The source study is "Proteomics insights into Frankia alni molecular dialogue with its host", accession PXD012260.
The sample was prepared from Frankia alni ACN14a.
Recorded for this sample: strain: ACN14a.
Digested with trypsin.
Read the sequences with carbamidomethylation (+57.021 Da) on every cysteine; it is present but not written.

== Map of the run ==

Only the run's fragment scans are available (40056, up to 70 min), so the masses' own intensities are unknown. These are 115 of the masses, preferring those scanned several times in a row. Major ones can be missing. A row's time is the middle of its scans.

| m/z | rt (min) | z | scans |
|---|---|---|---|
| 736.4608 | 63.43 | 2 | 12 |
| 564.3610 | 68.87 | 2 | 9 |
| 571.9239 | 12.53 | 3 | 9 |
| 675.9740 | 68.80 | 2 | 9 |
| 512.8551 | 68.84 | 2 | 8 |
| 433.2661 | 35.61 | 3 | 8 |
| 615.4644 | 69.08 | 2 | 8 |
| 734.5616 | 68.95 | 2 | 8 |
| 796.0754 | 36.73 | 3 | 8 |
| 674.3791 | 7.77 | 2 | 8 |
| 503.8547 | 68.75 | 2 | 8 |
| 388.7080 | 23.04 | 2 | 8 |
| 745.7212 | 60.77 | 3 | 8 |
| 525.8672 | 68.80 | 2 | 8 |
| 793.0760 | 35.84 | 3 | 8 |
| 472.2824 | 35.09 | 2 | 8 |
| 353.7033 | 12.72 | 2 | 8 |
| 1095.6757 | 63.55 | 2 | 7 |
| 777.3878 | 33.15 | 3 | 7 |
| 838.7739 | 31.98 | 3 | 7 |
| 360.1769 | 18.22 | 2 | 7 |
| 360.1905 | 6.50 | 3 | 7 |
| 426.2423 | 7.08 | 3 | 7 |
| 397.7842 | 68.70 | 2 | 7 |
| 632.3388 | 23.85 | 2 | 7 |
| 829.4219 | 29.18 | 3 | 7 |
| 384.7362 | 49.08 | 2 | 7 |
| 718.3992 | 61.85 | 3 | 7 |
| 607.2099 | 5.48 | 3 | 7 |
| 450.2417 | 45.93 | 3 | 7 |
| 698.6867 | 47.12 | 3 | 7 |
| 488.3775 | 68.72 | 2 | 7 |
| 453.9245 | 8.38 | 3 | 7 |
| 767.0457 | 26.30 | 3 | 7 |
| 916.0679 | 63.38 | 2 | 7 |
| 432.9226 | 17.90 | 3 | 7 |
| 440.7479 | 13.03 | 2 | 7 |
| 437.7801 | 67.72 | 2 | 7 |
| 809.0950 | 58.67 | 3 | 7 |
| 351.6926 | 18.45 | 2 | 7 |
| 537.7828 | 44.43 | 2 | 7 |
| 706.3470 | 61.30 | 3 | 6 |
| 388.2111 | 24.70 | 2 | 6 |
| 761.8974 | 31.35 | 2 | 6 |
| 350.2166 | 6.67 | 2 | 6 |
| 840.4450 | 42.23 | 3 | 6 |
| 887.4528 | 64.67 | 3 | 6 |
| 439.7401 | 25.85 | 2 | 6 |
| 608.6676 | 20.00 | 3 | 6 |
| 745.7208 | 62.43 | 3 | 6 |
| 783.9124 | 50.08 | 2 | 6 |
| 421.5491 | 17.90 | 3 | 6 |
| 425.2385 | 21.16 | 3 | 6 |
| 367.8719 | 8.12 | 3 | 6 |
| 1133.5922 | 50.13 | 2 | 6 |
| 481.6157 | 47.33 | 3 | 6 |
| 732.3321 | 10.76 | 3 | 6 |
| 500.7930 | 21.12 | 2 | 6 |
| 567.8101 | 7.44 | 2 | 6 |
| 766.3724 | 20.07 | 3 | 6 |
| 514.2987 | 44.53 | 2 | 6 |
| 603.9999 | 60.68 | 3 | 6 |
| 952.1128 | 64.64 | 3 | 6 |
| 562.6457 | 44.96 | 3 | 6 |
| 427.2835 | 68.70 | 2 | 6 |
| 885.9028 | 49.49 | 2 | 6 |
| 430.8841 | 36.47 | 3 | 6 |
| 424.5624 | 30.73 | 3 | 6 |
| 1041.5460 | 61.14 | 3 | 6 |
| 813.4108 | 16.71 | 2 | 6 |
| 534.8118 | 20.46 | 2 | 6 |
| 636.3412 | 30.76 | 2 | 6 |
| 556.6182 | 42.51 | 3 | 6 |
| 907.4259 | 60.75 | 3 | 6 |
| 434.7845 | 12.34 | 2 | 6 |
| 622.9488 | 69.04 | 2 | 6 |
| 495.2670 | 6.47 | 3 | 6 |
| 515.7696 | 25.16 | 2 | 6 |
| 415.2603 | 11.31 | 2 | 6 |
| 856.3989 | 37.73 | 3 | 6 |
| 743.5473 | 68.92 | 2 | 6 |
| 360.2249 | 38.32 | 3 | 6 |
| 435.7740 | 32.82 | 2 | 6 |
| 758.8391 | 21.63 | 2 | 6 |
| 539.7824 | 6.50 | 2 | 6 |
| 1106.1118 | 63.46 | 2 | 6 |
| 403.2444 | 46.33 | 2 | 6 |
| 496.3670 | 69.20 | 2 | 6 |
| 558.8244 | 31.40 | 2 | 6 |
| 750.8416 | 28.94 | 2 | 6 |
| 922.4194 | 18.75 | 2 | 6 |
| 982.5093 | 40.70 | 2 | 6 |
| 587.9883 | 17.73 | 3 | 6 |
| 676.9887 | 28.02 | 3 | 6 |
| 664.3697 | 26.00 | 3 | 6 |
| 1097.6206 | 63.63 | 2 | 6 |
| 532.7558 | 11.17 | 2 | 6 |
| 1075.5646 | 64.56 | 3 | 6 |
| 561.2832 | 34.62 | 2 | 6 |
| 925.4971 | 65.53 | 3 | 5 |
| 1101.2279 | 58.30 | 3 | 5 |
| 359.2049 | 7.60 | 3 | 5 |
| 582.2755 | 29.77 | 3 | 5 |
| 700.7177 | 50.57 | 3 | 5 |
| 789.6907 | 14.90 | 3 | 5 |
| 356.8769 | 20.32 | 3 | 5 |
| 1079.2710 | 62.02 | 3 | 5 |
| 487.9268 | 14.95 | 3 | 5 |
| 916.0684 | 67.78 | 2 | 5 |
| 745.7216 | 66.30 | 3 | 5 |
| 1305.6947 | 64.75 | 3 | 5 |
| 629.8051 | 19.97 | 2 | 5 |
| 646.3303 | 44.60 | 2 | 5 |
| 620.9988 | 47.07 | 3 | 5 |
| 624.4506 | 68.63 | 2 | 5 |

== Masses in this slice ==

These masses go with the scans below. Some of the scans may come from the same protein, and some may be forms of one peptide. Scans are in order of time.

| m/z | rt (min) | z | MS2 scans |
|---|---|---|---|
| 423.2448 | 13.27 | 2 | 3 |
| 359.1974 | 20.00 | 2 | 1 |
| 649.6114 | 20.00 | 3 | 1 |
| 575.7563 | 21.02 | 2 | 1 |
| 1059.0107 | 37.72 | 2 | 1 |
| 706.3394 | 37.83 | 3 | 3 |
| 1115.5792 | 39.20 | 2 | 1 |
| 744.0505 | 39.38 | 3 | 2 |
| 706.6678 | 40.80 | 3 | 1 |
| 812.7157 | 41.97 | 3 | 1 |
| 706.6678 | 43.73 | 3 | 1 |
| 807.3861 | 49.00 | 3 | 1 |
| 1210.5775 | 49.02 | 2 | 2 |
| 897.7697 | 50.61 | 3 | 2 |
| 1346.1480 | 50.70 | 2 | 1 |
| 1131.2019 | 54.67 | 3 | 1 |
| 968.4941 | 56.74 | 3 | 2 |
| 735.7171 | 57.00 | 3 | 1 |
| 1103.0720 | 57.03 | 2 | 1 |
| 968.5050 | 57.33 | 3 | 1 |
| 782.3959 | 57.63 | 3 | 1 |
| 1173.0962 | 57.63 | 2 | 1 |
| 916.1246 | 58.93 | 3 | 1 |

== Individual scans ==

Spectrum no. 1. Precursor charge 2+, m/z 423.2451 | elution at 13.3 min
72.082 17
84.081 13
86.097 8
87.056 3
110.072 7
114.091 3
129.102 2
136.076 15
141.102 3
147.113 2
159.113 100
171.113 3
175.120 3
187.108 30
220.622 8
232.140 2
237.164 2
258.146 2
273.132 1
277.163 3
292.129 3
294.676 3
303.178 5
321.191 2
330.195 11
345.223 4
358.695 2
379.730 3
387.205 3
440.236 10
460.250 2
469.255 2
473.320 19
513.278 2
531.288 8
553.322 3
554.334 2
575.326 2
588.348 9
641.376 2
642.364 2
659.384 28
Peak annotations:
y1+: 147.113
y4+: 473.320
y4++: 237.164
y5+: 588.348
y5++: 294.676
y6+: 659.384
y6++: 330.195
y7++: 379.730
b2+: 187.108
b3+: 258.146
y1-H2O+: 129.102
y6-H2O+: 641.376
y6-H2O++: 321.191
a2+: 159.113
VA internal: 171.113
imm. V: 72.082
imm. K-NH3: 84.081
imm. L/I: 86.097
Peptide call: SVADGLRK
Certainty: very strong
Source protein: Leu/Ile/Val/Thr-binding protein putative signal peptide (FRAAL1482, Q0RQN5)

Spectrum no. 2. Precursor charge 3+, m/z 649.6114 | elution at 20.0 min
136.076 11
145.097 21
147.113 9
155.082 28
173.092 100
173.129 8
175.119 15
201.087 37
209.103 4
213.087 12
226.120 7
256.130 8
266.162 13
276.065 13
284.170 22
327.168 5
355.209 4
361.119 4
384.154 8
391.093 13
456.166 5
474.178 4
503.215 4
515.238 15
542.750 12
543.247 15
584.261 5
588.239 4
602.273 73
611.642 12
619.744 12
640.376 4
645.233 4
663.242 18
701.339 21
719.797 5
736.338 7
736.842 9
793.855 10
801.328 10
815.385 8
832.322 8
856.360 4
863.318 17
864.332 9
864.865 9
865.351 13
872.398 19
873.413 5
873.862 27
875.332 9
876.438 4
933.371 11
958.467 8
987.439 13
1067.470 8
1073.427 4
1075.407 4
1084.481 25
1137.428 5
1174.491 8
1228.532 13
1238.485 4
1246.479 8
Peak annotations:
y1+: 147.113
y2+: 284.170
y3+: 355.209
y4+: 515.238
y5+: 602.273
y6+: 701.339
y7+: 815.385
y8+: 872.398
y9+: 987.439
y10+: 1084.481
y10++: 542.750
y12+: 1228.532
y14++: 736.338
y15++: 793.855
y16++: 873.862
b2+: 201.087
b3+: 361.119
b8+: 863.318
b10+: 1075.407
b12+: 1246.479
b16++: 832.322
y2-H2O+: 266.162
y5-H2O+: 584.261
y10-NH3+: 1067.470
y16-H2O++: 864.865
y16-NH3++: 865.351
a2+: 173.092
AH internal: 209.103
PD internal: 213.087
CD internal: 276.065
PDGN internal: 384.154
CDD internal: 391.093
SCAH internal: 456.166
y10++ 13C: 543.247
y14++ 13C: 736.842
Peptide call: AECDDKGSPDGNVSCAHK
Certainty: strong
Source protein: Leu/Ile/Val/Thr-binding protein putative signal peptide (FRAAL1482, Q0RQN5)

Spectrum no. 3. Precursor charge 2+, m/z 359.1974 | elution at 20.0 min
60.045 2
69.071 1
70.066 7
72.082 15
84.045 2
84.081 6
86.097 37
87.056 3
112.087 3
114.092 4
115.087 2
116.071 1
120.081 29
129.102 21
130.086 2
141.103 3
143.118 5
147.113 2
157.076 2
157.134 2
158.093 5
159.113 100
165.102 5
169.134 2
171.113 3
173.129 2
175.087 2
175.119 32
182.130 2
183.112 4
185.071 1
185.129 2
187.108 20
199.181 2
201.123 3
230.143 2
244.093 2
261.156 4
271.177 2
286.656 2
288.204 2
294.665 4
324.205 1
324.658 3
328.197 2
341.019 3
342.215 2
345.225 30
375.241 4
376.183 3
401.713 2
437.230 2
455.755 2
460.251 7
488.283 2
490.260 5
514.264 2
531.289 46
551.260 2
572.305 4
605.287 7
Relative to scan 1, this peptide measures about 128.10 Da lighter. Shared peaks include scan 1's b2+. Moved by the same mass: that scan's y4+ to 345.225 (y3+ here), y5+ to 460.251 (y4+ here), y6+ to 531.289 (y5+ here).
Peak annotations:
y1+: 175.119
y2+: 288.204
y3+: 345.225
y4+: 460.251
y5+: 531.289
b2+: 187.108
y1-NH3+: 158.093
y2-NH3+: 271.177
y3-NH3+: 328.197
y5-NH3+: 514.264
a1+: 60.045
a2+: 159.113
VA-CO internal: 143.118
VA internal: 171.113
ADG internal: 244.093
imm. V: 72.082
imm. L/I: 86.097
imm. R-NH3: 112.087
Peptide call: SVADGLR
Certainty: very strong
Source protein: Leu/Ile/Val/Thr-binding protein putative signal peptide (FRAAL1482, Q0RQN5)

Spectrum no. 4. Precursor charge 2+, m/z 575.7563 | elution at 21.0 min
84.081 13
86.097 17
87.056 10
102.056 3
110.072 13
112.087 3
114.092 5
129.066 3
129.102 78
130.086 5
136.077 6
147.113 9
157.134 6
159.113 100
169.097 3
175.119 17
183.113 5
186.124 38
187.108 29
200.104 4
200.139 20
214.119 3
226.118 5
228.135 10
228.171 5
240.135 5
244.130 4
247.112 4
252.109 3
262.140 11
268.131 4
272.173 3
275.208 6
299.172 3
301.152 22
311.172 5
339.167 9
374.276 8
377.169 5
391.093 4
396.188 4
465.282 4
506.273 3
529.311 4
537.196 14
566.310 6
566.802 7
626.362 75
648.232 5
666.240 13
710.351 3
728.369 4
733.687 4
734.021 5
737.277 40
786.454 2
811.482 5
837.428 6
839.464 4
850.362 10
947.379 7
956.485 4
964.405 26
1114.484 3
Peak annotations:
y1+: 147.113
y2+: 262.140
y3+: 377.169
y4+: 537.196
y5+: 666.240
y6+: 737.277
y7+: 850.362
y8+: 964.405
b2+: 187.108
b3+: 301.152
y1-H2O+: 129.102
y1-NH3+: 130.086
y2-H2O+: 244.130
y5-H2O+: 648.232
y8-NH3+: 947.379
b2-H2O+: 169.097
a2+: 159.113
VN-CO internal: 186.124
NL-CO internal: 200.139
VN internal: 214.119
NL internal: 228.135
NLA internal: 299.172
CDD internal: 391.093
imm. K-NH3: 84.081
imm. L/I: 86.097
imm. N: 87.056
imm. E: 102.056
Peptide call: SVNLAECDDK
Certainty: very strong
Source protein: Leu/Ile/Val/Thr-binding protein putative signal peptide (FRAAL1482, Q0RQN5)

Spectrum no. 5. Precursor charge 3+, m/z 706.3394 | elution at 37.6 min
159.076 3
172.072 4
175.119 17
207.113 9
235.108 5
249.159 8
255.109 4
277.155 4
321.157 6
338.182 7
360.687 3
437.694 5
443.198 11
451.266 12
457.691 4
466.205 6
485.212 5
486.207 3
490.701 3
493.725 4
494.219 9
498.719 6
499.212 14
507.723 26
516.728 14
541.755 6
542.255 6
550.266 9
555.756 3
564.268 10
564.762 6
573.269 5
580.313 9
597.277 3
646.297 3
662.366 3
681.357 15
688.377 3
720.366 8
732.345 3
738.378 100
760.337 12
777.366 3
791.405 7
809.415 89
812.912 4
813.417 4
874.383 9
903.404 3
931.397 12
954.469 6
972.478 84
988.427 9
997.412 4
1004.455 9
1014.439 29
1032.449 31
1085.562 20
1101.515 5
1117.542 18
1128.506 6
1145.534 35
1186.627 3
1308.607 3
Peak annotations:
y1+: 175.119
y2+: 338.182
y3+: 451.266
y4+: 580.313
y5+: 681.357
y6+: 738.378
y7+: 809.415
y8+: 972.478
y9+: 1085.562
b2+: 172.072
b4+: 443.198
b6+: 597.277
b7+: 760.337
b8+: 874.383
b8++: 437.694
b9+: 931.397
b9++: 466.205
b10+: 1032.449
b10++: 516.728
b11+: 1145.534
b11++: 573.269
b12+: 1308.607
y2-NH3+: 321.157
y6-H2O+: 720.366
y6-H2O++: 360.687
y7-H2O+: 791.405
y8-H2O+: 954.469
b9-NH3++: 457.691
b10-H2O+: 1014.439
b10-H2O++: 507.723
b11-NH3+: 1128.506
b11-H2O++: 564.268
b11-NH3++: 564.762
a7+: 732.345
a9+: 903.404
a10+: 1004.455
a11+: 1117.542
GT internal: 159.076
YA-CO internal: 207.113
YA internal: 235.108
LY-CO internal: 249.159
LY internal: 277.155
Peptide call: NGDRPGYNGTLYAGTEIYR
Certainty: very strong
Source protein: Leu/Ile/Val/Thr-binding protein putative signal peptide (FRAAL1482, Q0RQN5)

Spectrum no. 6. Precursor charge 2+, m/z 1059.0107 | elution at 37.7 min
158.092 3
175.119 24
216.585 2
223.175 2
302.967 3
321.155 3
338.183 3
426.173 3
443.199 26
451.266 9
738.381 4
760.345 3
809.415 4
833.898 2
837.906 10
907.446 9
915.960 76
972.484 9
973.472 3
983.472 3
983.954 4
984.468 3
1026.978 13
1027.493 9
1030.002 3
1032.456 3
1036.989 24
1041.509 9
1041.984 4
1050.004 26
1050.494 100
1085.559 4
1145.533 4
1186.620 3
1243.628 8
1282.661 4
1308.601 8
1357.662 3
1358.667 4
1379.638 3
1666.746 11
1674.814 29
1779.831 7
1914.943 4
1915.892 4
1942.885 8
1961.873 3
The same neutral mass as scan 5, at another charge and at about the same time. The peaks in common include scan 5's b12+, y1+, y2+, y3+, y6+, y7+, y8+ and y9+.
Peak annotations:
y1+: 175.119
y2+: 338.183
y3+: 451.266
y6+: 738.381
y7+: 809.415
y8+: 972.484
y9+: 1085.559
y10+: 1186.620
y11+: 1243.628
y12+: 1357.662
y15+: 1674.814
y15++: 837.906
y16++: 915.960
y17++: 973.472
b4+: 443.199
b7+: 760.345
b10+: 1032.456
b11+: 1145.533
b12+: 1308.601
b13+: 1379.638
b16+: 1666.746
b17+: 1779.831
b18+: 1942.885
y1-NH3+: 158.092
y2-NH3+: 321.155
y16-NH3++: 907.446
b4-NH3+: 426.173
p-H2O++: 1050.004
p-NH3++: 1050.494
y12+ 13C: 1358.667
Peptide call: NGDRPGYNGTLYAGTEIYR
Certainty: very strong
Source protein: Leu/Ile/Val/Thr-binding protein putative signal peptide (FRAAL1482, Q0RQN5)

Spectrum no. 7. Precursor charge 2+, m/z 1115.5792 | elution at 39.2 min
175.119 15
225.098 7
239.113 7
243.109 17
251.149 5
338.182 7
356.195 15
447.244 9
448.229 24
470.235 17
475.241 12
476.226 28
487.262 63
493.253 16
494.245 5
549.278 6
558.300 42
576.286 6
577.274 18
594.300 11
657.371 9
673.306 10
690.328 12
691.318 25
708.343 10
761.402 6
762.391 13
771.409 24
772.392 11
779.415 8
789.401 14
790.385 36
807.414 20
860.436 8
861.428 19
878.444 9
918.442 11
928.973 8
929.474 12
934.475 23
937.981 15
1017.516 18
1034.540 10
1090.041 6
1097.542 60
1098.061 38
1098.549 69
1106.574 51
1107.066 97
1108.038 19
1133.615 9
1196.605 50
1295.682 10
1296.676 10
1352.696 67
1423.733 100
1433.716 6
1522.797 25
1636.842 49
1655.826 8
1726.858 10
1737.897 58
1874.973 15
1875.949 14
Peak annotations:
y1+: 175.119
y4+: 487.262
y5+: 558.300
y6+: 657.371
y7+: 771.409
y8+: 934.475
y9+: 1097.542
y10+: 1196.605
y11+: 1295.682
y12+: 1352.696
y13+: 1423.733
y14+: 1522.797
y15+: 1636.842
y16+: 1737.897
y17++: 937.981
b2+: 243.109
b3+: 356.195
b4+: 493.253
b5+: 594.300
b6+: 708.343
b7+: 807.414
b8+: 878.444
b10+: 1034.540
b11+: 1133.615
b12+: 1296.676
y4-NH3+: 470.235
y17-H2O++: 928.973
y17-NH3++: 929.474
b2-H2O+: 225.098
b3-H2O+: 338.182
b4-H2O+: 475.241
b4-NH3+: 476.226
b5-H2O+: 576.286
b5-NH3+: 577.274
b6-H2O+: 690.328
b6-NH3+: 691.318
b7-H2O+: 789.401
b7-NH3+: 790.385
b8-H2O+: 860.436
b8-NH3+: 861.428
b9-NH3+: 918.442
b10-NH3+: 1017.516
b15-NH3+: 1655.826
b16-NH3+: 1726.858
a7+: 779.415
p-H2O++: 1106.574
p-NH3++: 1107.066
HT internal: 239.113
LH internal: 251.149
y9+ 13C: 1098.549
Peptide call: QNLHTNVAGVVYYNVAPSQR
Certainty: strong
Source protein: Leu/Ile/Val/Thr-binding protein putative signal peptide (FRAAL1482, Q0RQN5)

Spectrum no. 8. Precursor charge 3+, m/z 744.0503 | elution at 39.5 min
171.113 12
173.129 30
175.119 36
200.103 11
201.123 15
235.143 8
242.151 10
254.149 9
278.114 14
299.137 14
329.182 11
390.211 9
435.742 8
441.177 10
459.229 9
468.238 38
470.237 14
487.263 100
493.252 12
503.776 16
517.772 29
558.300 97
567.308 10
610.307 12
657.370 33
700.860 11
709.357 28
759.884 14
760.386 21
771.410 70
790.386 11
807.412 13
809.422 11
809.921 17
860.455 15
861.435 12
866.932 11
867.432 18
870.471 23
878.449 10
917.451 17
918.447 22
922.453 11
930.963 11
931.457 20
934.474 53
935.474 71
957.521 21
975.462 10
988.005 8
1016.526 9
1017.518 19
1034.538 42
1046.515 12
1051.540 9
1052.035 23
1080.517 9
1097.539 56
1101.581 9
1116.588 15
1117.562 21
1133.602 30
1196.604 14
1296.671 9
Same neutral mass as scan 7, at another charge and at about the same time. Recurring here: that scan's y1+, y4+, y5+, y6+, y7+, y8+, y9+ and y10+.
Peak annotations:
y1+: 175.119
y3+: 390.211
y4+: 487.263
y5+: 558.300
y6+: 657.370
y7+: 771.410
y8+: 934.474
y9+: 1097.539
y10+: 1196.604
y19++: 1051.540
b4+: 493.252
b7+: 807.412
b8+: 878.449
b9+: 935.474
b9++: 468.238
b10+: 1034.538
b10++: 517.772
b11+: 1133.602
b11++: 567.308
b12+: 1296.671
y4-NH3+: 470.237
y9-NH3+: 1080.517
y15-H2O++: 809.921
b7-NH3+: 790.386
b9-H2O+: 917.451
b9-NH3+: 918.447
b9-H2O++: 459.229
b10-H2O+: 1016.526
b10-NH3+: 1017.518
b11-NH3+: 1116.588
VA internal: 171.113
YN internal: 278.114
YYN internal: 441.177
Peptide call: QNLHTNVAGVVYYNVAPSQR
Certainty: very strong
Source protein: Leu/Ile/Val/Thr-binding protein putative signal peptide (FRAAL1482, Q0RQN5)

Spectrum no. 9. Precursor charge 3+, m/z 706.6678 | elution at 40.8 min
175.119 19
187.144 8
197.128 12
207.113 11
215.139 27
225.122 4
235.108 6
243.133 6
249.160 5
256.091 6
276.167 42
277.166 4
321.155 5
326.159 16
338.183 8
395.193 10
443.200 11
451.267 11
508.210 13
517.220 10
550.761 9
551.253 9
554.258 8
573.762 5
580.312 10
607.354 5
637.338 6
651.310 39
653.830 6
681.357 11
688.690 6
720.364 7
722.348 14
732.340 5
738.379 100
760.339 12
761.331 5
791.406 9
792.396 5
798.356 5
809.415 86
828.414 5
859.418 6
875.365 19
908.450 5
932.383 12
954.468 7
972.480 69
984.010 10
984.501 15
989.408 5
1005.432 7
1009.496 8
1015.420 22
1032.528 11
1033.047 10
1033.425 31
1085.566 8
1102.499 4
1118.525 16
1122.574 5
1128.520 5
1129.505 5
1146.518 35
Relative to scan 6, this peptide measures about 0.97 Da heavier. The peaks in common include scan 6's b7+, y1+, y2+, y3+, y6+, y7+, y8+ and y9+. Moved by the same mass: scan 6's b10+ to 1033.425, b11+ to 1146.518.
Peak annotations:
y1+: 175.119
y2+: 338.183
y3+: 451.267
y4+: 580.312
y5+: 681.357
y6+: 738.379
y7+: 809.415
y8+: 972.480
y9+: 1085.566
b4+: 443.200
b7+: 760.339
b8+: 875.365
b9+: 932.383
b10+: 1033.425
b10++: 517.220
b11+: 1146.518
b11++: 573.762
y2-NH3+: 321.155
y6-H2O+: 720.364
y7-H2O+: 791.406
y7-NH3+: 792.396
y8-H2O+: 954.468
b10-H2O+: 1015.420
b10-H2O++: 508.210
b15-NH3++: 761.331
a7+: 732.340
a10+: 1005.432
a11+: 1118.525
TL-CO internal: 187.144
TL-H2O internal: 197.128
YA-CO internal: 207.113
TL internal: 215.139
EI-H2O internal: 225.122
YA internal: 235.108
EI internal: 243.133
Peptide call: NGDRPGYN[Deamidated]GTLYAGTEIYR
Certainty: strong
Source protein: Leu/Ile/Val/Thr-binding protein putative signal peptide (FRAAL1482, Q0RQN5)

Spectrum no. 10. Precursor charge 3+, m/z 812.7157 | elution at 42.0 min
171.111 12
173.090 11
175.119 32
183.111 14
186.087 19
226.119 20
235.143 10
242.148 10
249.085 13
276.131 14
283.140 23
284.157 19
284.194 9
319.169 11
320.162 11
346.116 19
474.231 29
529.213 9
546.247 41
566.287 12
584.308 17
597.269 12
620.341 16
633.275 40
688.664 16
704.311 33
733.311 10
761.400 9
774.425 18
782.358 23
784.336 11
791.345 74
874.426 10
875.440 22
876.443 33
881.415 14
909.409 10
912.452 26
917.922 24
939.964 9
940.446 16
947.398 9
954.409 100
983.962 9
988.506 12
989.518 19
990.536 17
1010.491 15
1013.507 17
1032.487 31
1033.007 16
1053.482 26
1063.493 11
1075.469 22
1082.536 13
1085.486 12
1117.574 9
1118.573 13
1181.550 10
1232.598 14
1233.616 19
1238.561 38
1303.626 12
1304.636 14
Peak annotations:
y1+: 175.119
y4+: 546.247
y5+: 633.275
y6+: 704.311
y7+: 791.345
y8+: 954.409
y9+: 1053.482
y10+: 1181.550
y11+: 1238.561
b6+: 584.308
b10+: 1085.486
y4-NH3+: 529.213
y16-H2O++: 917.922
b2-H2O+: 183.111
b3-H2O+: 284.157
b6-H2O+: 566.287
IG internal: 171.111
QG internal: 186.087
PQ internal: 226.119
PQG internal: 283.140
Peptide call: VTTPQGW[Oxidation]ANNIGQVYSASPNCR
Certainty: moderate
Source protein: Leu/Ile/Val/Thr-binding protein putative signal peptide (FRAAL1482, Q0RQN5), if the peptide is right

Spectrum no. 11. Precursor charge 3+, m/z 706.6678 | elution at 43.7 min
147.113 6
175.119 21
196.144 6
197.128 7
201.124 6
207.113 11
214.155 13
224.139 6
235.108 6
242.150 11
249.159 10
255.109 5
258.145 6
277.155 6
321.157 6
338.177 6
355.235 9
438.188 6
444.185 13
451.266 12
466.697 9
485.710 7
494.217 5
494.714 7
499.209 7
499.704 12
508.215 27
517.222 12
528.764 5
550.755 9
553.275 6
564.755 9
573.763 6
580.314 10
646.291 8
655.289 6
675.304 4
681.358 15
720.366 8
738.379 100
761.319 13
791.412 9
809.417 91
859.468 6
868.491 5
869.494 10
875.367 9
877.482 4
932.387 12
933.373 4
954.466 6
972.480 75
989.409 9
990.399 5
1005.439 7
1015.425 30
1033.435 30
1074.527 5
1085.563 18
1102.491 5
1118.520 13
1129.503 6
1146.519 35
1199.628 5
The same precursor as scan 9, but 3 min later. A modification may sit on another residue here, which would move the fragments between the two sites. The peaks in common include that scan's y1+, y3+, y4+, y5+, y6+, y7+, y8+ and y9+.
Peak annotations:
y1+: 175.119
y3+: 451.266
y4+: 580.314
y5+: 681.358
y6+: 738.379
y7+: 809.417
y8+: 972.480
y9+: 1085.563
b4+: 444.185
b7+: 761.319
b8+: 875.367
b8++: 438.188
b9+: 932.387
b9++: 466.697
b10+: 1033.435
b10++: 517.222
b11+: 1146.519
b11++: 573.763
b12++: 655.289
y2-NH3+: 321.157
y6-H2O+: 720.366
y7-H2O+: 791.412
y8-H2O+: 954.466
b10-H2O+: 1015.425
b10-H2O++: 508.215
b11-NH3+: 1129.503
b11-H2O++: 564.755
b12-H2O++: 646.291
a10+: 1005.439
a11+: 1118.520
YA-CO internal: 207.113
YA internal: 235.108
LY-CO internal: 249.159
LY internal: 277.155
Peptide call: N[Deamidated]GDRPGYNGTLYAGTEIYR
Certainty: strong
Source protein: Leu/Ile/Val/Thr-binding protein putative signal peptide (FRAAL1482, Q0RQN5)

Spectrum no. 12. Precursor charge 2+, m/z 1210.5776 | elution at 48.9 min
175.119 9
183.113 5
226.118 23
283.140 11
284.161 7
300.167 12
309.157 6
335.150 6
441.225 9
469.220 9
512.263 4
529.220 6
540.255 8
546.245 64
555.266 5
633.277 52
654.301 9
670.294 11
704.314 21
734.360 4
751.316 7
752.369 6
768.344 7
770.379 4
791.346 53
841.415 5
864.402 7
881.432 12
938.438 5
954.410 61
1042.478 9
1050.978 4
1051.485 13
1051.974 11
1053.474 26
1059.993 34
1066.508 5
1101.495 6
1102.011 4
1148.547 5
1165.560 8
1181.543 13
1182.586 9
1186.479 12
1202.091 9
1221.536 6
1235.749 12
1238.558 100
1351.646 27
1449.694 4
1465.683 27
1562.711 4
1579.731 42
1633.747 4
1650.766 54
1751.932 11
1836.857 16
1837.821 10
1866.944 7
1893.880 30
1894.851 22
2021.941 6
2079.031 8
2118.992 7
Peak annotations:
y1+: 175.119
y2+: 335.150
y4+: 546.245
y5+: 633.277
y6+: 704.314
y7+: 791.346
y8+: 954.410
y9+: 1053.474
y10+: 1181.543
y11+: 1238.558
y12+: 1351.646
y13+: 1465.683
y14+: 1579.731
y15+: 1650.766
y16+: 1836.857
y17+: 1893.880
y18+: 2021.941
y19+: 2118.992
y19++: 1059.993
b7+: 770.379
b8+: 841.415
b11+: 1182.586
y4-NH3+: 529.220
y11-NH3+: 1221.536
y14-NH3+: 1562.711
y15-NH3+: 1633.747
y19-H2O++: 1050.978
y20-H2O++: 1101.495
y20-NH3++: 1102.011
b2-H2O+: 183.113
b3-H2O+: 284.161
b7-H2O+: 752.369
b9-NH3+: 938.438
b10-H2O+: 1051.485
b11-NH3+: 1165.560
b14-NH3+: 1449.694
PQ internal: 226.118
PQG internal: 283.140
PQGW internal: 469.220
PQGWA internal: 540.255
PQGWAN internal: 654.301
Peptide call: VTTPQGWANNIGQVYSASPNCR
Certainty: very strong
Source protein: Leu/Ile/Val/Thr-binding protein putative signal peptide (FRAAL1482, Q0RQN5)

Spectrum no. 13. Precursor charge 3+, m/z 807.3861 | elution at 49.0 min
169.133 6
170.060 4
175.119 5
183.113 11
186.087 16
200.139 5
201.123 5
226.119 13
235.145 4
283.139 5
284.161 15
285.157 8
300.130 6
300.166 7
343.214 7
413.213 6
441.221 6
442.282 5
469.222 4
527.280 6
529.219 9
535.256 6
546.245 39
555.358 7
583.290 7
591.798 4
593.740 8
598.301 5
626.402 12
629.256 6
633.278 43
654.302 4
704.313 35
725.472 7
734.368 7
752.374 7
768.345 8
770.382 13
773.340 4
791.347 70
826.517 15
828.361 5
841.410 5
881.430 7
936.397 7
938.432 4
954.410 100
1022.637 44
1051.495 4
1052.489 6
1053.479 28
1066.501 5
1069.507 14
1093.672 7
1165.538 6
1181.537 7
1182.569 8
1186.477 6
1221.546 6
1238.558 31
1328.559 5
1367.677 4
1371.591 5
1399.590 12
Same neutral mass as scan 12, in a different charge state and at about the same time. Shared peaks include scan 12's y4+, y5+, y6+, y7+, y8+, y9+, y10+ and y11+.
Peak annotations:
y1+: 175.119
y4+: 546.245
y5+: 633.278
y6+: 704.313
y7+: 791.347
y8+: 954.410
y9+: 1053.479
y10+: 1181.537
y11+: 1238.558
b2+: 201.123
b5+: 527.280
b7+: 770.382
b10+: 1069.507
b13+: 1367.677
y4-NH3+: 529.219
y7-H2O+: 773.340
y8-H2O+: 936.397
b2-H2O+: 183.113
b3-H2O+: 284.161
b7-H2O+: 752.374
b9-NH3+: 938.432
b10-H2O+: 1051.495
b10-NH3+: 1052.489
QG internal: 186.087
PQ internal: 226.119
PQG internal: 283.139
NIG internal: 285.157
ANN internal: 300.130
ANNI internal: 413.213
PQGW internal: 469.222
PQGWAN internal: 654.302
Peptide call: VTTPQGWANNIGQVYSASPNCR
Certainty: very strong
Source protein: Leu/Ile/Val/Thr-binding protein putative signal peptide (FRAAL1482, Q0RQN5)

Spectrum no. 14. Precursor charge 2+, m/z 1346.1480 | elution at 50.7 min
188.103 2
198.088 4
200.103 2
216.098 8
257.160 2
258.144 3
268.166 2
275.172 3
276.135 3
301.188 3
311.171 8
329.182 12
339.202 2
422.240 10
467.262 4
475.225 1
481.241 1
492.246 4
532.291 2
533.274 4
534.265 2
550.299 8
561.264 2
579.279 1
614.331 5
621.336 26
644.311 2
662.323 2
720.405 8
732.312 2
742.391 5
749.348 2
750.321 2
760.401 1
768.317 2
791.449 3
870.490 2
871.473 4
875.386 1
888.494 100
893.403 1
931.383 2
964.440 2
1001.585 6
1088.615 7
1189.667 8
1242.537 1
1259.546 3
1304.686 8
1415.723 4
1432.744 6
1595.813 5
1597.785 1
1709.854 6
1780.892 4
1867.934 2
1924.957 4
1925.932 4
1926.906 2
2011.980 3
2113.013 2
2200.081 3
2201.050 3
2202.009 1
Peak annotations:
y2+: 275.172
y3+: 422.240
y4+: 550.299
y5+: 621.336
y6+: 720.405
y7+: 791.449
y8+: 888.494
y9+: 1001.585
y10+: 1088.615
y11+: 1189.667
y12+: 1304.686
y13+: 1432.744
y14+: 1595.813
y15+: 1709.854
y16+: 1780.892
y17+: 1867.934
y18+: 1924.957
y19+: 2011.980
y20+: 2113.013
b2+: 216.098
b3+: 329.182
b4+: 492.246
b5+: 579.279
b12+: 1259.546
y2-H2O+: 257.160
y2-NH3+: 258.144
y4-H2O+: 532.291
y4-NH3+: 533.274
y8-NH3+: 871.473
y13-NH3+: 1415.723
b2-H2O+: 198.088
b3-H2O+: 311.171
b4-NH3+: 475.225
b5-H2O+: 561.264
b6-H2O+: 662.323
b7-H2O+: 749.348
b9-H2O+: 893.403
b10-H2O+: 964.440
b12-NH3+: 1242.537
a2+: 188.103
a3+: 301.188
AQ internal: 200.103
PAV internal: 268.166
QF internal: 276.135
PAVA internal: 339.202
PAVAQ internal: 467.262
PAVAQF internal: 614.331
Peptide call: NTIYSTSGSANYQDTSIPAVAQFQK
Certainty: very strong
Source protein: Leu/Ile/Val/Thr-binding protein putative signal peptide (FRAAL1482, Q0RQN5)

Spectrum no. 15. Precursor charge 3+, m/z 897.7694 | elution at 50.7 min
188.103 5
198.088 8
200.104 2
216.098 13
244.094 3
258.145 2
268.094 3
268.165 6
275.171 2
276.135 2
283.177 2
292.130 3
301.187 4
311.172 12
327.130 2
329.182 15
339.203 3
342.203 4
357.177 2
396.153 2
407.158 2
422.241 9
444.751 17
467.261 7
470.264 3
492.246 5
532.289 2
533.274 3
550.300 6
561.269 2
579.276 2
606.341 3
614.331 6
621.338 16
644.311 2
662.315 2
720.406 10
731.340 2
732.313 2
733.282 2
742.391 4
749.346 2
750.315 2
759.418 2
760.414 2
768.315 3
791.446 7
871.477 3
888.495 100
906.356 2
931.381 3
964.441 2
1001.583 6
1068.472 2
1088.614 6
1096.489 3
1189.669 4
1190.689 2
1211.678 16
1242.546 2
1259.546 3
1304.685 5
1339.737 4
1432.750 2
Same neutral mass as scan 14, in a different charge state and at about the same time. The peaks in common include scan 14's y6+, y7+, y8+, y9+, y10+, y11+, y12+ and y13+.
Peak annotations:
y2+: 275.171
y3+: 422.241
y4+: 550.300
y5+: 621.338
y5++: 311.172
y6+: 720.406
y7+: 791.446
y8+: 888.495
y8++: 444.751
y9+: 1001.583
y10+: 1088.614
y11+: 1189.669
y12+: 1304.685
y13+: 1432.750
b2+: 216.098
b3+: 329.182
b4+: 492.246
b5+: 579.276
b11+: 1096.489
b12+: 1259.546
y2-NH3+: 258.145
y4-H2O+: 532.289
y4-NH3+: 533.274
y8-NH3+: 871.477
b2-H2O+: 198.088
b5-H2O+: 561.269
b6-H2O+: 662.315
b7-H2O+: 749.346
b10-H2O+: 964.441
a2+: 188.103
a3+: 301.187
AQ internal: 200.104
QD internal: 244.094
PAV internal: 268.165
QF internal: 276.135
YQ internal: 292.130
PAVA internal: 339.203
YQD internal: 407.158
PAVAQ internal: 467.261
PAVAQF internal: 614.331
Peptide call: NTIYSTSGSANYQDTSIPAVAQFQK
Certainty: very strong
Source protein: Leu/Ile/Val/Thr-binding protein putative signal peptide (FRAAL1482, Q0RQN5)

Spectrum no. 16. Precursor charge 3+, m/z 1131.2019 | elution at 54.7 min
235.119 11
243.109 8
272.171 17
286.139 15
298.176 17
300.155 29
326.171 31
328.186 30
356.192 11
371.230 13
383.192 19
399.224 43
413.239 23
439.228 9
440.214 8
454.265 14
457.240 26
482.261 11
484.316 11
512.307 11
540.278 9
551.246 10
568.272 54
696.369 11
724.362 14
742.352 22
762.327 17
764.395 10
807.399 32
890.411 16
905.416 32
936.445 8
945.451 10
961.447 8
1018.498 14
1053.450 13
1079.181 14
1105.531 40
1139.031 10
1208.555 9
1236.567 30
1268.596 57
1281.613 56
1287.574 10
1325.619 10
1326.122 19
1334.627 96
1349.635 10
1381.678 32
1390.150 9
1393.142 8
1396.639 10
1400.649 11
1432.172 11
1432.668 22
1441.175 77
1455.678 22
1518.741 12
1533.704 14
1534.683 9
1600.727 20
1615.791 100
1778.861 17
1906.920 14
Peak annotations:
y2+: 272.171
y6+: 742.352
y7+: 905.416
y8+: 1018.498
y9+: 1105.531
y10+: 1268.596
y11+: 1381.678
y12+: 1518.741
y13+: 1615.791
y14+: 1778.861
y15+: 1906.920
y20++: 1236.567
y22++: 1334.627
y25++: 1455.678
b5+: 482.261
b8+: 724.362
b24++: 1325.619
y15-NH3++: 945.451
y22-NH3++: 1326.122
y23-NH3++: 1390.150
b29-NH3++: 1600.727
a5+: 454.265
a8+: 696.369
PH internal: 235.119
GGQ internal: 243.109
DIG internal: 286.139
PDI internal: 326.171
IGGQ internal: 356.192
PDIG internal: 383.192
PDIGG internal: 440.214
PDIGGQ internal: 568.272
Peptide call: GVPDIGGQPVGTEYDQYPHLYSIYGSYYPR
Certainty: strong
Source protein: Leu/Ile/Val/Thr-binding protein putative signal peptide (FRAAL1482, Q0RQN5)

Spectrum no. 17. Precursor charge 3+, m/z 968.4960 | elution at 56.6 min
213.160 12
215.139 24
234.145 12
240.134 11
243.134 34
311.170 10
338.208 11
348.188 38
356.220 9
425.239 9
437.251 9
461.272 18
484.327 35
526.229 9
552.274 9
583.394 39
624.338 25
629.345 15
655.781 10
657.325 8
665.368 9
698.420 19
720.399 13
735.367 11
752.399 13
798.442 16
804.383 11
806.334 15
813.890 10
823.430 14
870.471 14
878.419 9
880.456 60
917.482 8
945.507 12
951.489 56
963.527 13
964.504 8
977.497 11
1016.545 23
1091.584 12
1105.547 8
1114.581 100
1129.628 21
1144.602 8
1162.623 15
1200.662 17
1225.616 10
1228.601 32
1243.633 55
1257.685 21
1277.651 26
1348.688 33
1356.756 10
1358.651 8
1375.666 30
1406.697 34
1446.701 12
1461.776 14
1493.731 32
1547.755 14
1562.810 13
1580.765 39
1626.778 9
Peak annotations:
y2+: 234.145
y3+: 348.188
y4+: 461.272
y5+: 624.338
y6+: 752.399
y7+: 823.430
y8+: 880.456
y9+: 951.489
y11+: 1228.601
y12+: 1375.666
y13+: 1446.701
y14+: 1547.755
b2+: 213.160
b7+: 798.442
b8+: 945.507
b9+: 1016.545
b10+: 1129.628
b11+: 1200.662
b12+: 1257.685
b12++: 629.345
b13+: 1356.756
y6-NH3+: 735.367
y12-NH3+: 1358.651
b14-H2O++: 720.399
Peptide call: LVDDQKVFALAGVTAFNYAGAQYINSK
Certainty: strong
Source protein: Leu/Ile/Val/Thr-binding protein putative signal peptide (FRAAL1482, Q0RQN5)
Further peaks fit a co-eluting peptide: ELLSSYEFPGDDVPVIR (2+, m/z 968.49): b2+ 243.134, b3+ 356.220, y4+ 484.327, y5+ 583.394, y6+ 698.420, y8+ 870.471, y11+ 1243.633, y12+ 1406.697, y13+ 1493.731, y14+ 1580.765

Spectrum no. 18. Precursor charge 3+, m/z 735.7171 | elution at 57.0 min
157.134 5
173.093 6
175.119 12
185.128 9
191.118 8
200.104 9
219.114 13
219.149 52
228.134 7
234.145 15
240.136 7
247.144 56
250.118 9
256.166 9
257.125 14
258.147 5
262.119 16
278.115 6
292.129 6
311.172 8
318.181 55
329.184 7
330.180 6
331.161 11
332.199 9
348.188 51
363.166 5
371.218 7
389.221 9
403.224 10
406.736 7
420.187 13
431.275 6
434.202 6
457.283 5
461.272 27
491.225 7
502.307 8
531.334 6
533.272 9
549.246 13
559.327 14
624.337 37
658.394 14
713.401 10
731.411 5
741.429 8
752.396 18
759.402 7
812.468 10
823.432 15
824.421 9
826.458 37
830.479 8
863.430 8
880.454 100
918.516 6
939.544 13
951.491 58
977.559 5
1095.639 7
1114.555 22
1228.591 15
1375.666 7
Compared with scan 17, this peptide measures about 698.34 Da lighter. The peaks in common include that scan's y4+, y5+, y6+, y7+, y8+, y9+, y11+ and y12+.
Peak annotations:
y2+: 234.145
y3+: 348.188
y4+: 461.272
y5+: 624.337
y6+: 752.396
y7+: 823.432
y8+: 880.454
y9+: 951.491
y10+: 1114.555
y11+: 1228.591
y12+: 1375.666
b2+: 247.144
b3+: 318.181
b5+: 502.307
b6+: 559.327
b7+: 658.394
b9+: 830.479
y3-H2O+: 330.180
y3-NH3+: 331.161
y8-NH3+: 863.430
b8-H2O+: 741.429
b9-H2O+: 812.468
a2+: 219.149
a6+: 531.334
AL-CO internal: 157.134
TA internal: 173.093
AL internal: 185.128
AQ internal: 200.104
IN internal: 228.134
GVT-H2O internal: 240.136
NY-CO internal: 250.118
ALA internal: 256.166
GAQ internal: 257.125
GVT internal: 258.147
FN internal: 262.119
NY internal: 278.115
QY internal: 292.129
AGVT internal: 329.184
FAL internal: 332.199
AQY internal: 363.166
GAQY internal: 420.187
Peptide call: VFALAGVTAFNYAGAQYINSK
Certainty: very strong
Source protein: Leu/Ile/Val/Thr-binding protein putative signal peptide (FRAAL1482, Q0RQN5)
Further peaks fit a co-eluting peptide: AFGTGVLPAWLPSR (2+, m/z 736.41): y1+ 175.119, b2+ 219.114, b5+ 434.202, b6+ 533.272, y7+ 826.458, y8+ 939.544, y10+ 1095.639

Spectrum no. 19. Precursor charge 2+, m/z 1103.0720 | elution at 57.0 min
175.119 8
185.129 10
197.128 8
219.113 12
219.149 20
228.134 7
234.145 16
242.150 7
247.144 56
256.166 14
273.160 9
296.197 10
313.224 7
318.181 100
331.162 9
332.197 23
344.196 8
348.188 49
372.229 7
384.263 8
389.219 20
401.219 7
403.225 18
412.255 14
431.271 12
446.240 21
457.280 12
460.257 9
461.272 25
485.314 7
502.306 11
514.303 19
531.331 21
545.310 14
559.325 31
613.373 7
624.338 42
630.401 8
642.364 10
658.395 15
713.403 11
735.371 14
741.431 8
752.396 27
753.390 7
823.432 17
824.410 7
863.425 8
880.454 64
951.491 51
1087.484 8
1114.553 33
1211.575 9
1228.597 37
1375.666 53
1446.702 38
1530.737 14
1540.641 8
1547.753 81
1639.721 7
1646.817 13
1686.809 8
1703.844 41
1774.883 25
Same neutral mass as scan 18, at another charge and at about the same time. Recurring here: that scan's y5+, y6+, y7+, y8+, y9+, y10+, y11+ and y12+.
Peak annotations:
y2+: 234.145
y3+: 348.188
y4+: 461.272
y5+: 624.338
y6+: 752.396
y7+: 823.432
y8+: 880.454
y9+: 951.491
y10+: 1114.553
y11+: 1228.597
y12+: 1375.666
y13+: 1446.702
y14+: 1547.753
y15+: 1646.817
y16+: 1703.844
y17+: 1774.883
b2+: 247.144
b3+: 318.181
b4+: 431.271
b5+: 502.306
b6+: 559.325
b7+: 658.395
y3-NH3+: 331.162
y6-NH3+: 735.371
y8-NH3+: 863.425
y11-NH3+: 1211.575
y14-NH3+: 1530.737
y16-NH3+: 1686.809
b8-H2O+: 741.431
a2+: 219.149
a6+: 531.331
a7+: 630.401
AL internal: 185.129
FA internal: 219.113
IN internal: 228.134
LAG internal: 242.150
ALA internal: 256.166
FAL internal: 332.197
Peptide call: VFALAGVTAFNYAGAQYINSK
Certainty: very strong
Source protein: Leu/Ile/Val/Thr-binding protein putative signal peptide (FRAAL1482, Q0RQN5)

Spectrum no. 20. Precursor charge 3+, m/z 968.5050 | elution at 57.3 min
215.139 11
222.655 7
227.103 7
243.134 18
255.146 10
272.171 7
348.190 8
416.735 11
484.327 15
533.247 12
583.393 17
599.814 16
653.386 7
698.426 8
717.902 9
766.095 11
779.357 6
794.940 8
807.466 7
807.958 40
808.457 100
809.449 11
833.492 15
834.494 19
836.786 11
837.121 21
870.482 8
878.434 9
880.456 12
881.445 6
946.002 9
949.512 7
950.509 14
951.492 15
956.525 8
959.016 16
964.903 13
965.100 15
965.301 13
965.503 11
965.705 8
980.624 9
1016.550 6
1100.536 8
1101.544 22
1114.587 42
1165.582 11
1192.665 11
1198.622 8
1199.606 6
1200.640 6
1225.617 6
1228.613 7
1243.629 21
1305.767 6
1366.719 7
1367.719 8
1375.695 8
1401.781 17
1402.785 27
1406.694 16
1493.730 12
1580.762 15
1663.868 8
The same precursor as scan 17. Shared peaks include scan 17's b9+, y3+, y8+, y9+, y11+ and y12+.
Peak annotations:
y3+: 348.190
y8+: 880.456
y9+: 951.492
y11+: 1228.613
y12+: 1375.695
b9+: 1016.550
Peptide call: LVDDQKVFALAGVTAFNYAGAQYINSK
Certainty: weak
Source protein: Leu/Ile/Val/Thr-binding protein putative signal peptide (FRAAL1482, Q0RQN5), if the peptide is right
Further peaks fit a co-eluting peptide: ELLSSYEFPGDDVPVIR (2+, m/z 968.49): b2+ 243.134, y4+ 484.327, y5+ 583.393, y6+ 698.426, y12+ 1406.694, y13+ 1493.730, y14+ 1580.762

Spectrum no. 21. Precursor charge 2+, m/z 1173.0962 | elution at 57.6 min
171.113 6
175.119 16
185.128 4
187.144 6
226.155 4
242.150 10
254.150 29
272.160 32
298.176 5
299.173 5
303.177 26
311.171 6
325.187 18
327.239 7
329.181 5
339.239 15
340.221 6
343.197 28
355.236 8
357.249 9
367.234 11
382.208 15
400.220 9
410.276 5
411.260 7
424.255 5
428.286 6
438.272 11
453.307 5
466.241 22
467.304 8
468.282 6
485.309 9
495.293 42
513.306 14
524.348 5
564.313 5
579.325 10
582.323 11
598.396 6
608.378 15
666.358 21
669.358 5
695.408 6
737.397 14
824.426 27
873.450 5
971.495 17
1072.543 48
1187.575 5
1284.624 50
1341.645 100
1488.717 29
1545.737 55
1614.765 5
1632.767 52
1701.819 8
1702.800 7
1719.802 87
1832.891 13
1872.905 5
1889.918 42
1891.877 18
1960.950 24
Peak annotations:
y1+: 175.119
y3+: 303.177
y4+: 466.241
y5+: 579.325
y6+: 666.358
y7+: 737.397
y8+: 824.426
y9+: 971.495
y10+: 1072.543
y11+: 1187.575
y12+: 1284.624
y13+: 1341.645
y14+: 1488.717
y15+: 1545.737
y16+: 1632.767
y17+: 1719.802
y18+: 1832.891
y19+: 1889.918
y20+: 1960.950
b2+: 171.113
b3+: 272.160
b6+: 513.306
y16-H2O+: 1614.765
b3-H2O+: 254.150
b4-H2O+: 367.234
b5-H2O+: 438.272
b6-H2O+: 495.293
b7-H2O+: 608.378
b8-H2O+: 695.408
a6+: 485.309
IA internal: 185.128
IAG internal: 242.150
AGLS internal: 329.181
GTIA internal: 343.197
IAGL internal: 355.236
Peptide call: IGTIAGLSSGFGPDTFSASLYGAR
Certainty: very strong
Source protein: Leu/Ile/Val/Thr-binding protein putative signal peptide (FRAAL1482, Q0RQN5)

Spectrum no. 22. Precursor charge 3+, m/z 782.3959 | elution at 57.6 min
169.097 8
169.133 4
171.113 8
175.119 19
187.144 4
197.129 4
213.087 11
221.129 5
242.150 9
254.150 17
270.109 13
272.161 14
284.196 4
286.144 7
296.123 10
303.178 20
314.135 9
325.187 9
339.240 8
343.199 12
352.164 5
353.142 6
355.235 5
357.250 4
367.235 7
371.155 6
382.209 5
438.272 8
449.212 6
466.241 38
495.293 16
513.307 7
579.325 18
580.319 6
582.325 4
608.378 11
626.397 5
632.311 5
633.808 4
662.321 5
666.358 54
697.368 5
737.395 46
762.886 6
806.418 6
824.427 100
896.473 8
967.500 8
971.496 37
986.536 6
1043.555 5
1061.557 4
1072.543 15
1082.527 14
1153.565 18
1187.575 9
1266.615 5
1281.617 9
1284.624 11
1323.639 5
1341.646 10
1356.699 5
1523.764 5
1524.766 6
The same neutral mass as scan 21, at another charge and at about the same time. Shared peaks include scan 21's y6+, y7+, y8+, y9+, y10+, y11+, y12+ and y13+.
Peak annotations:
y1+: 175.119
y3+: 303.178
y4+: 466.241
y5+: 579.325
y6+: 666.358
y7+: 737.395
y8+: 824.427
y9+: 971.496
y10+: 1072.543
y11+: 1187.575
y12+: 1284.624
y13+: 1341.646
b2+: 171.113
b3+: 272.161
b6+: 513.307
b12+: 1061.557
y4-NH3+: 449.212
y8-H2O+: 806.418
y12-H2O+: 1266.615
y12-H2O++: 633.808
y13-H2O+: 1323.639
y13-H2O++: 662.321
b3-H2O+: 254.150
b4-H2O+: 367.235
b5-H2O+: 438.272
b6-H2O+: 495.293
b7-H2O+: 608.378
b11-H2O+: 986.536
b12-H2O+: 1043.555
PD internal: 213.087
IAG internal: 242.150
GPD internal: 270.109
PDT-H2O internal: 296.123
PDT internal: 314.135
GTIA internal: 343.199
IAGL internal: 355.235
GPDT internal: 371.155
Peptide call: IGTIAGLSSGFGPDTFSASLYGAR
Certainty: very strong
Source protein: Leu/Ile/Val/Thr-binding protein putative signal peptide (FRAAL1482, Q0RQN5)
Further peaks fit a co-eluting peptide: GLIQADAAQFLFDR (2+, m/z 782.91): b3+ 284.196, y5+ 697.368, y8+ 967.500, y9+ 1082.527, y10+ 1153.565, y11+ 1281.617

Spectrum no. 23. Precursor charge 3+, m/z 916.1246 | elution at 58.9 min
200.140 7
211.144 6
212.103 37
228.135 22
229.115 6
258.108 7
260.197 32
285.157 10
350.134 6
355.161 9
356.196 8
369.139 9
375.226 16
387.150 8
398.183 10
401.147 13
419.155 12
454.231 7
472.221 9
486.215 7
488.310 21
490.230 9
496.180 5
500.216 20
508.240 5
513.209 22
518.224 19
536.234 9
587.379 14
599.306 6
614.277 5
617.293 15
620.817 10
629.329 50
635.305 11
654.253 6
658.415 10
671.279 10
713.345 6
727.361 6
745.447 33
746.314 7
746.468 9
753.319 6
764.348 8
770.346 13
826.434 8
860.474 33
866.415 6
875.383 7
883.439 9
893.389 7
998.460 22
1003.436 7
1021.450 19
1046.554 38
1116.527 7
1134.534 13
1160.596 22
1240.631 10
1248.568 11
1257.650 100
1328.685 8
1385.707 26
Peak annotations:
y2+: 260.197
y3+: 375.226
y4+: 488.310
y5+: 587.379
y6+: 658.415
y7+: 745.447
y8+: 860.474
y9+: 1046.554
y10+: 1160.596
y11+: 1257.650
y11++: 629.329
y12+: 1328.685
y13+: 1385.707
b3+: 350.134
b5+: 536.234
b6+: 635.305
b7+: 764.348
b8+: 893.389
b9+: 1021.450
b10+: 1134.534
b11+: 1248.568
y11-NH3+: 1240.631
y11-NH3++: 620.817
b4-H2O+: 419.155
b5-H2O+: 518.224
b6-H2O+: 617.293
b8-H2O+: 875.383
b9-H2O+: 1003.436
b10-H2O+: 1116.527
a5+: 508.240
IN-CO internal: 200.140
PN internal: 212.103
IN internal: 228.135
EQ internal: 258.108
NLG internal: 285.157
QIN internal: 356.196
EEQ-H2O internal: 369.139
EEQ internal: 387.150
PNW internal: 398.183
PNWD internal: 513.209
PNWDSA internal: 671.279
Peptide call: EGYSVVEEQINLGAPNWDSAVLDLK
Certainty: very strong
Source protein: Leu/Ile/Val/Thr-binding protein putative signal peptide (FRAAL1482, Q0RQN5)

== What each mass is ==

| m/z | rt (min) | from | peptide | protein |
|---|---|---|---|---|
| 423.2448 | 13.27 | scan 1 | SVADGLRK | Leu/Ile/Val/Thr-binding protein putative signal peptide (Q0RQN5) |
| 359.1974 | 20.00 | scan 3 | SVADGLR | Leu/Ile/Val/Thr-binding protein putative signal peptide (Q0RQN5) |
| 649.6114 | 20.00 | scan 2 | AECDDKGSPDGNVSCAHK | Leu/Ile/Val/Thr-binding protein putative signal peptide (Q0RQN5) |
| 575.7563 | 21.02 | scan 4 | SVNLAECDDK | Leu/Ile/Val/Thr-binding protein putative signal peptide (Q0RQN5) |
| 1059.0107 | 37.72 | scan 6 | NGDRPGYNGTLYAGTEIYR | Leu/Ile/Val/Thr-binding protein putative signal peptide (Q0RQN5) |
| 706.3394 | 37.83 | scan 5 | NGDRPGYNGTLYAGTEIYR | Leu/Ile/Val/Thr-binding protein putative signal peptide (Q0RQN5) |
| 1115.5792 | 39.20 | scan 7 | QNLHTNVAGVVYYNVAPSQR | Leu/Ile/Val/Thr-binding protein putative signal peptide (Q0RQN5) |
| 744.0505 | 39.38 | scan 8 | QNLHTNVAGVVYYNVAPSQR | Leu/Ile/Val/Thr-binding protein putative signal peptide (Q0RQN5) |
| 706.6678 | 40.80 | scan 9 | NGDRPGYN[Deamidated]GTLYAGTEIYR | Leu/Ile/Val/Thr-binding protein putative signal peptide (Q0RQN5) |
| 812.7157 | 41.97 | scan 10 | VTTPQGW[Oxidation]ANNIGQVYSASPNCR (uncertain) | Leu/Ile/Val/Thr-binding protein putative signal peptide (Q0RQN5), if the peptide is right |
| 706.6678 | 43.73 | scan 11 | N[Deamidated]GDRPGYNGTLYAGTEIYR | Leu/Ile/Val/Thr-binding protein putative signal peptide (Q0RQN5) |
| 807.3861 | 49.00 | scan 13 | VTTPQGWANNIGQVYSASPNCR | Leu/Ile/Val/Thr-binding protein putative signal peptide (Q0RQN5) |
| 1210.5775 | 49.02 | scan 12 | VTTPQGWANNIGQVYSASPNCR | Leu/Ile/Val/Thr-binding protein putative signal peptide (Q0RQN5) |
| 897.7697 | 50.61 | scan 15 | NTIYSTSGSANYQDTSIPAVAQFQK | Leu/Ile/Val/Thr-binding protein putative signal peptide (Q0RQN5) |
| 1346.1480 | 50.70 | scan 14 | NTIYSTSGSANYQDTSIPAVAQFQK | Leu/Ile/Val/Thr-binding protein putative signal peptide (Q0RQN5) |
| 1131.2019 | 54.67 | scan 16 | GVPDIGGQPVGTEYDQYPHLYSIYGSYYPR | Leu/Ile/Val/Thr-binding protein putative signal peptide (Q0RQN5) |
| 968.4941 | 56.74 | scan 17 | LVDDQKVFALAGVTAFNYAGAQYINSK | Leu/Ile/Val/Thr-binding protein putative signal peptide (Q0RQN5) |
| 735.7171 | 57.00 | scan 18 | VFALAGVTAFNYAGAQYINSK | Leu/Ile/Val/Thr-binding protein putative signal peptide (Q0RQN5) |
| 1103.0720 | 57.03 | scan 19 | VFALAGVTAFNYAGAQYINSK | Leu/Ile/Val/Thr-binding protein putative signal peptide (Q0RQN5) |
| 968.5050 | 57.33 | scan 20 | LVDDQKVFALAGVTAFNYAGAQYINSK (uncertain) | Leu/Ile/Val/Thr-binding protein putative signal peptide (Q0RQN5), if the peptide is right |
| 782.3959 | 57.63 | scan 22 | IGTIAGLSSGFGPDTFSASLYGAR | Leu/Ile/Val/Thr-binding protein putative signal peptide (Q0RQN5) |
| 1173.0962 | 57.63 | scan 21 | IGTIAGLSSGFGPDTFSASLYGAR | Leu/Ile/Val/Thr-binding protein putative signal peptide (Q0RQN5) |
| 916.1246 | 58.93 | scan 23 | EGYSVVEEQINLGAPNWDSAVLDLK | Leu/Ile/Val/Thr-binding protein putative signal peptide (Q0RQN5) |

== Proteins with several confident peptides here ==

- Scans 1, 2, 3, 4, 5, 6, 7, 8, 9, 11, 12, 13, 14, 15, 16, 17, 18, 19, 21, 22 and 23: 13 peptides of Leu/Ile/Val/Thr-binding protein putative signal peptide (FRAAL1482, Q0RQN5). These scans cover residues 56-79, 95-192, 196-215, 219-251 and 285-331 of its 449 residues. Scans 10 and 20 may belong here too.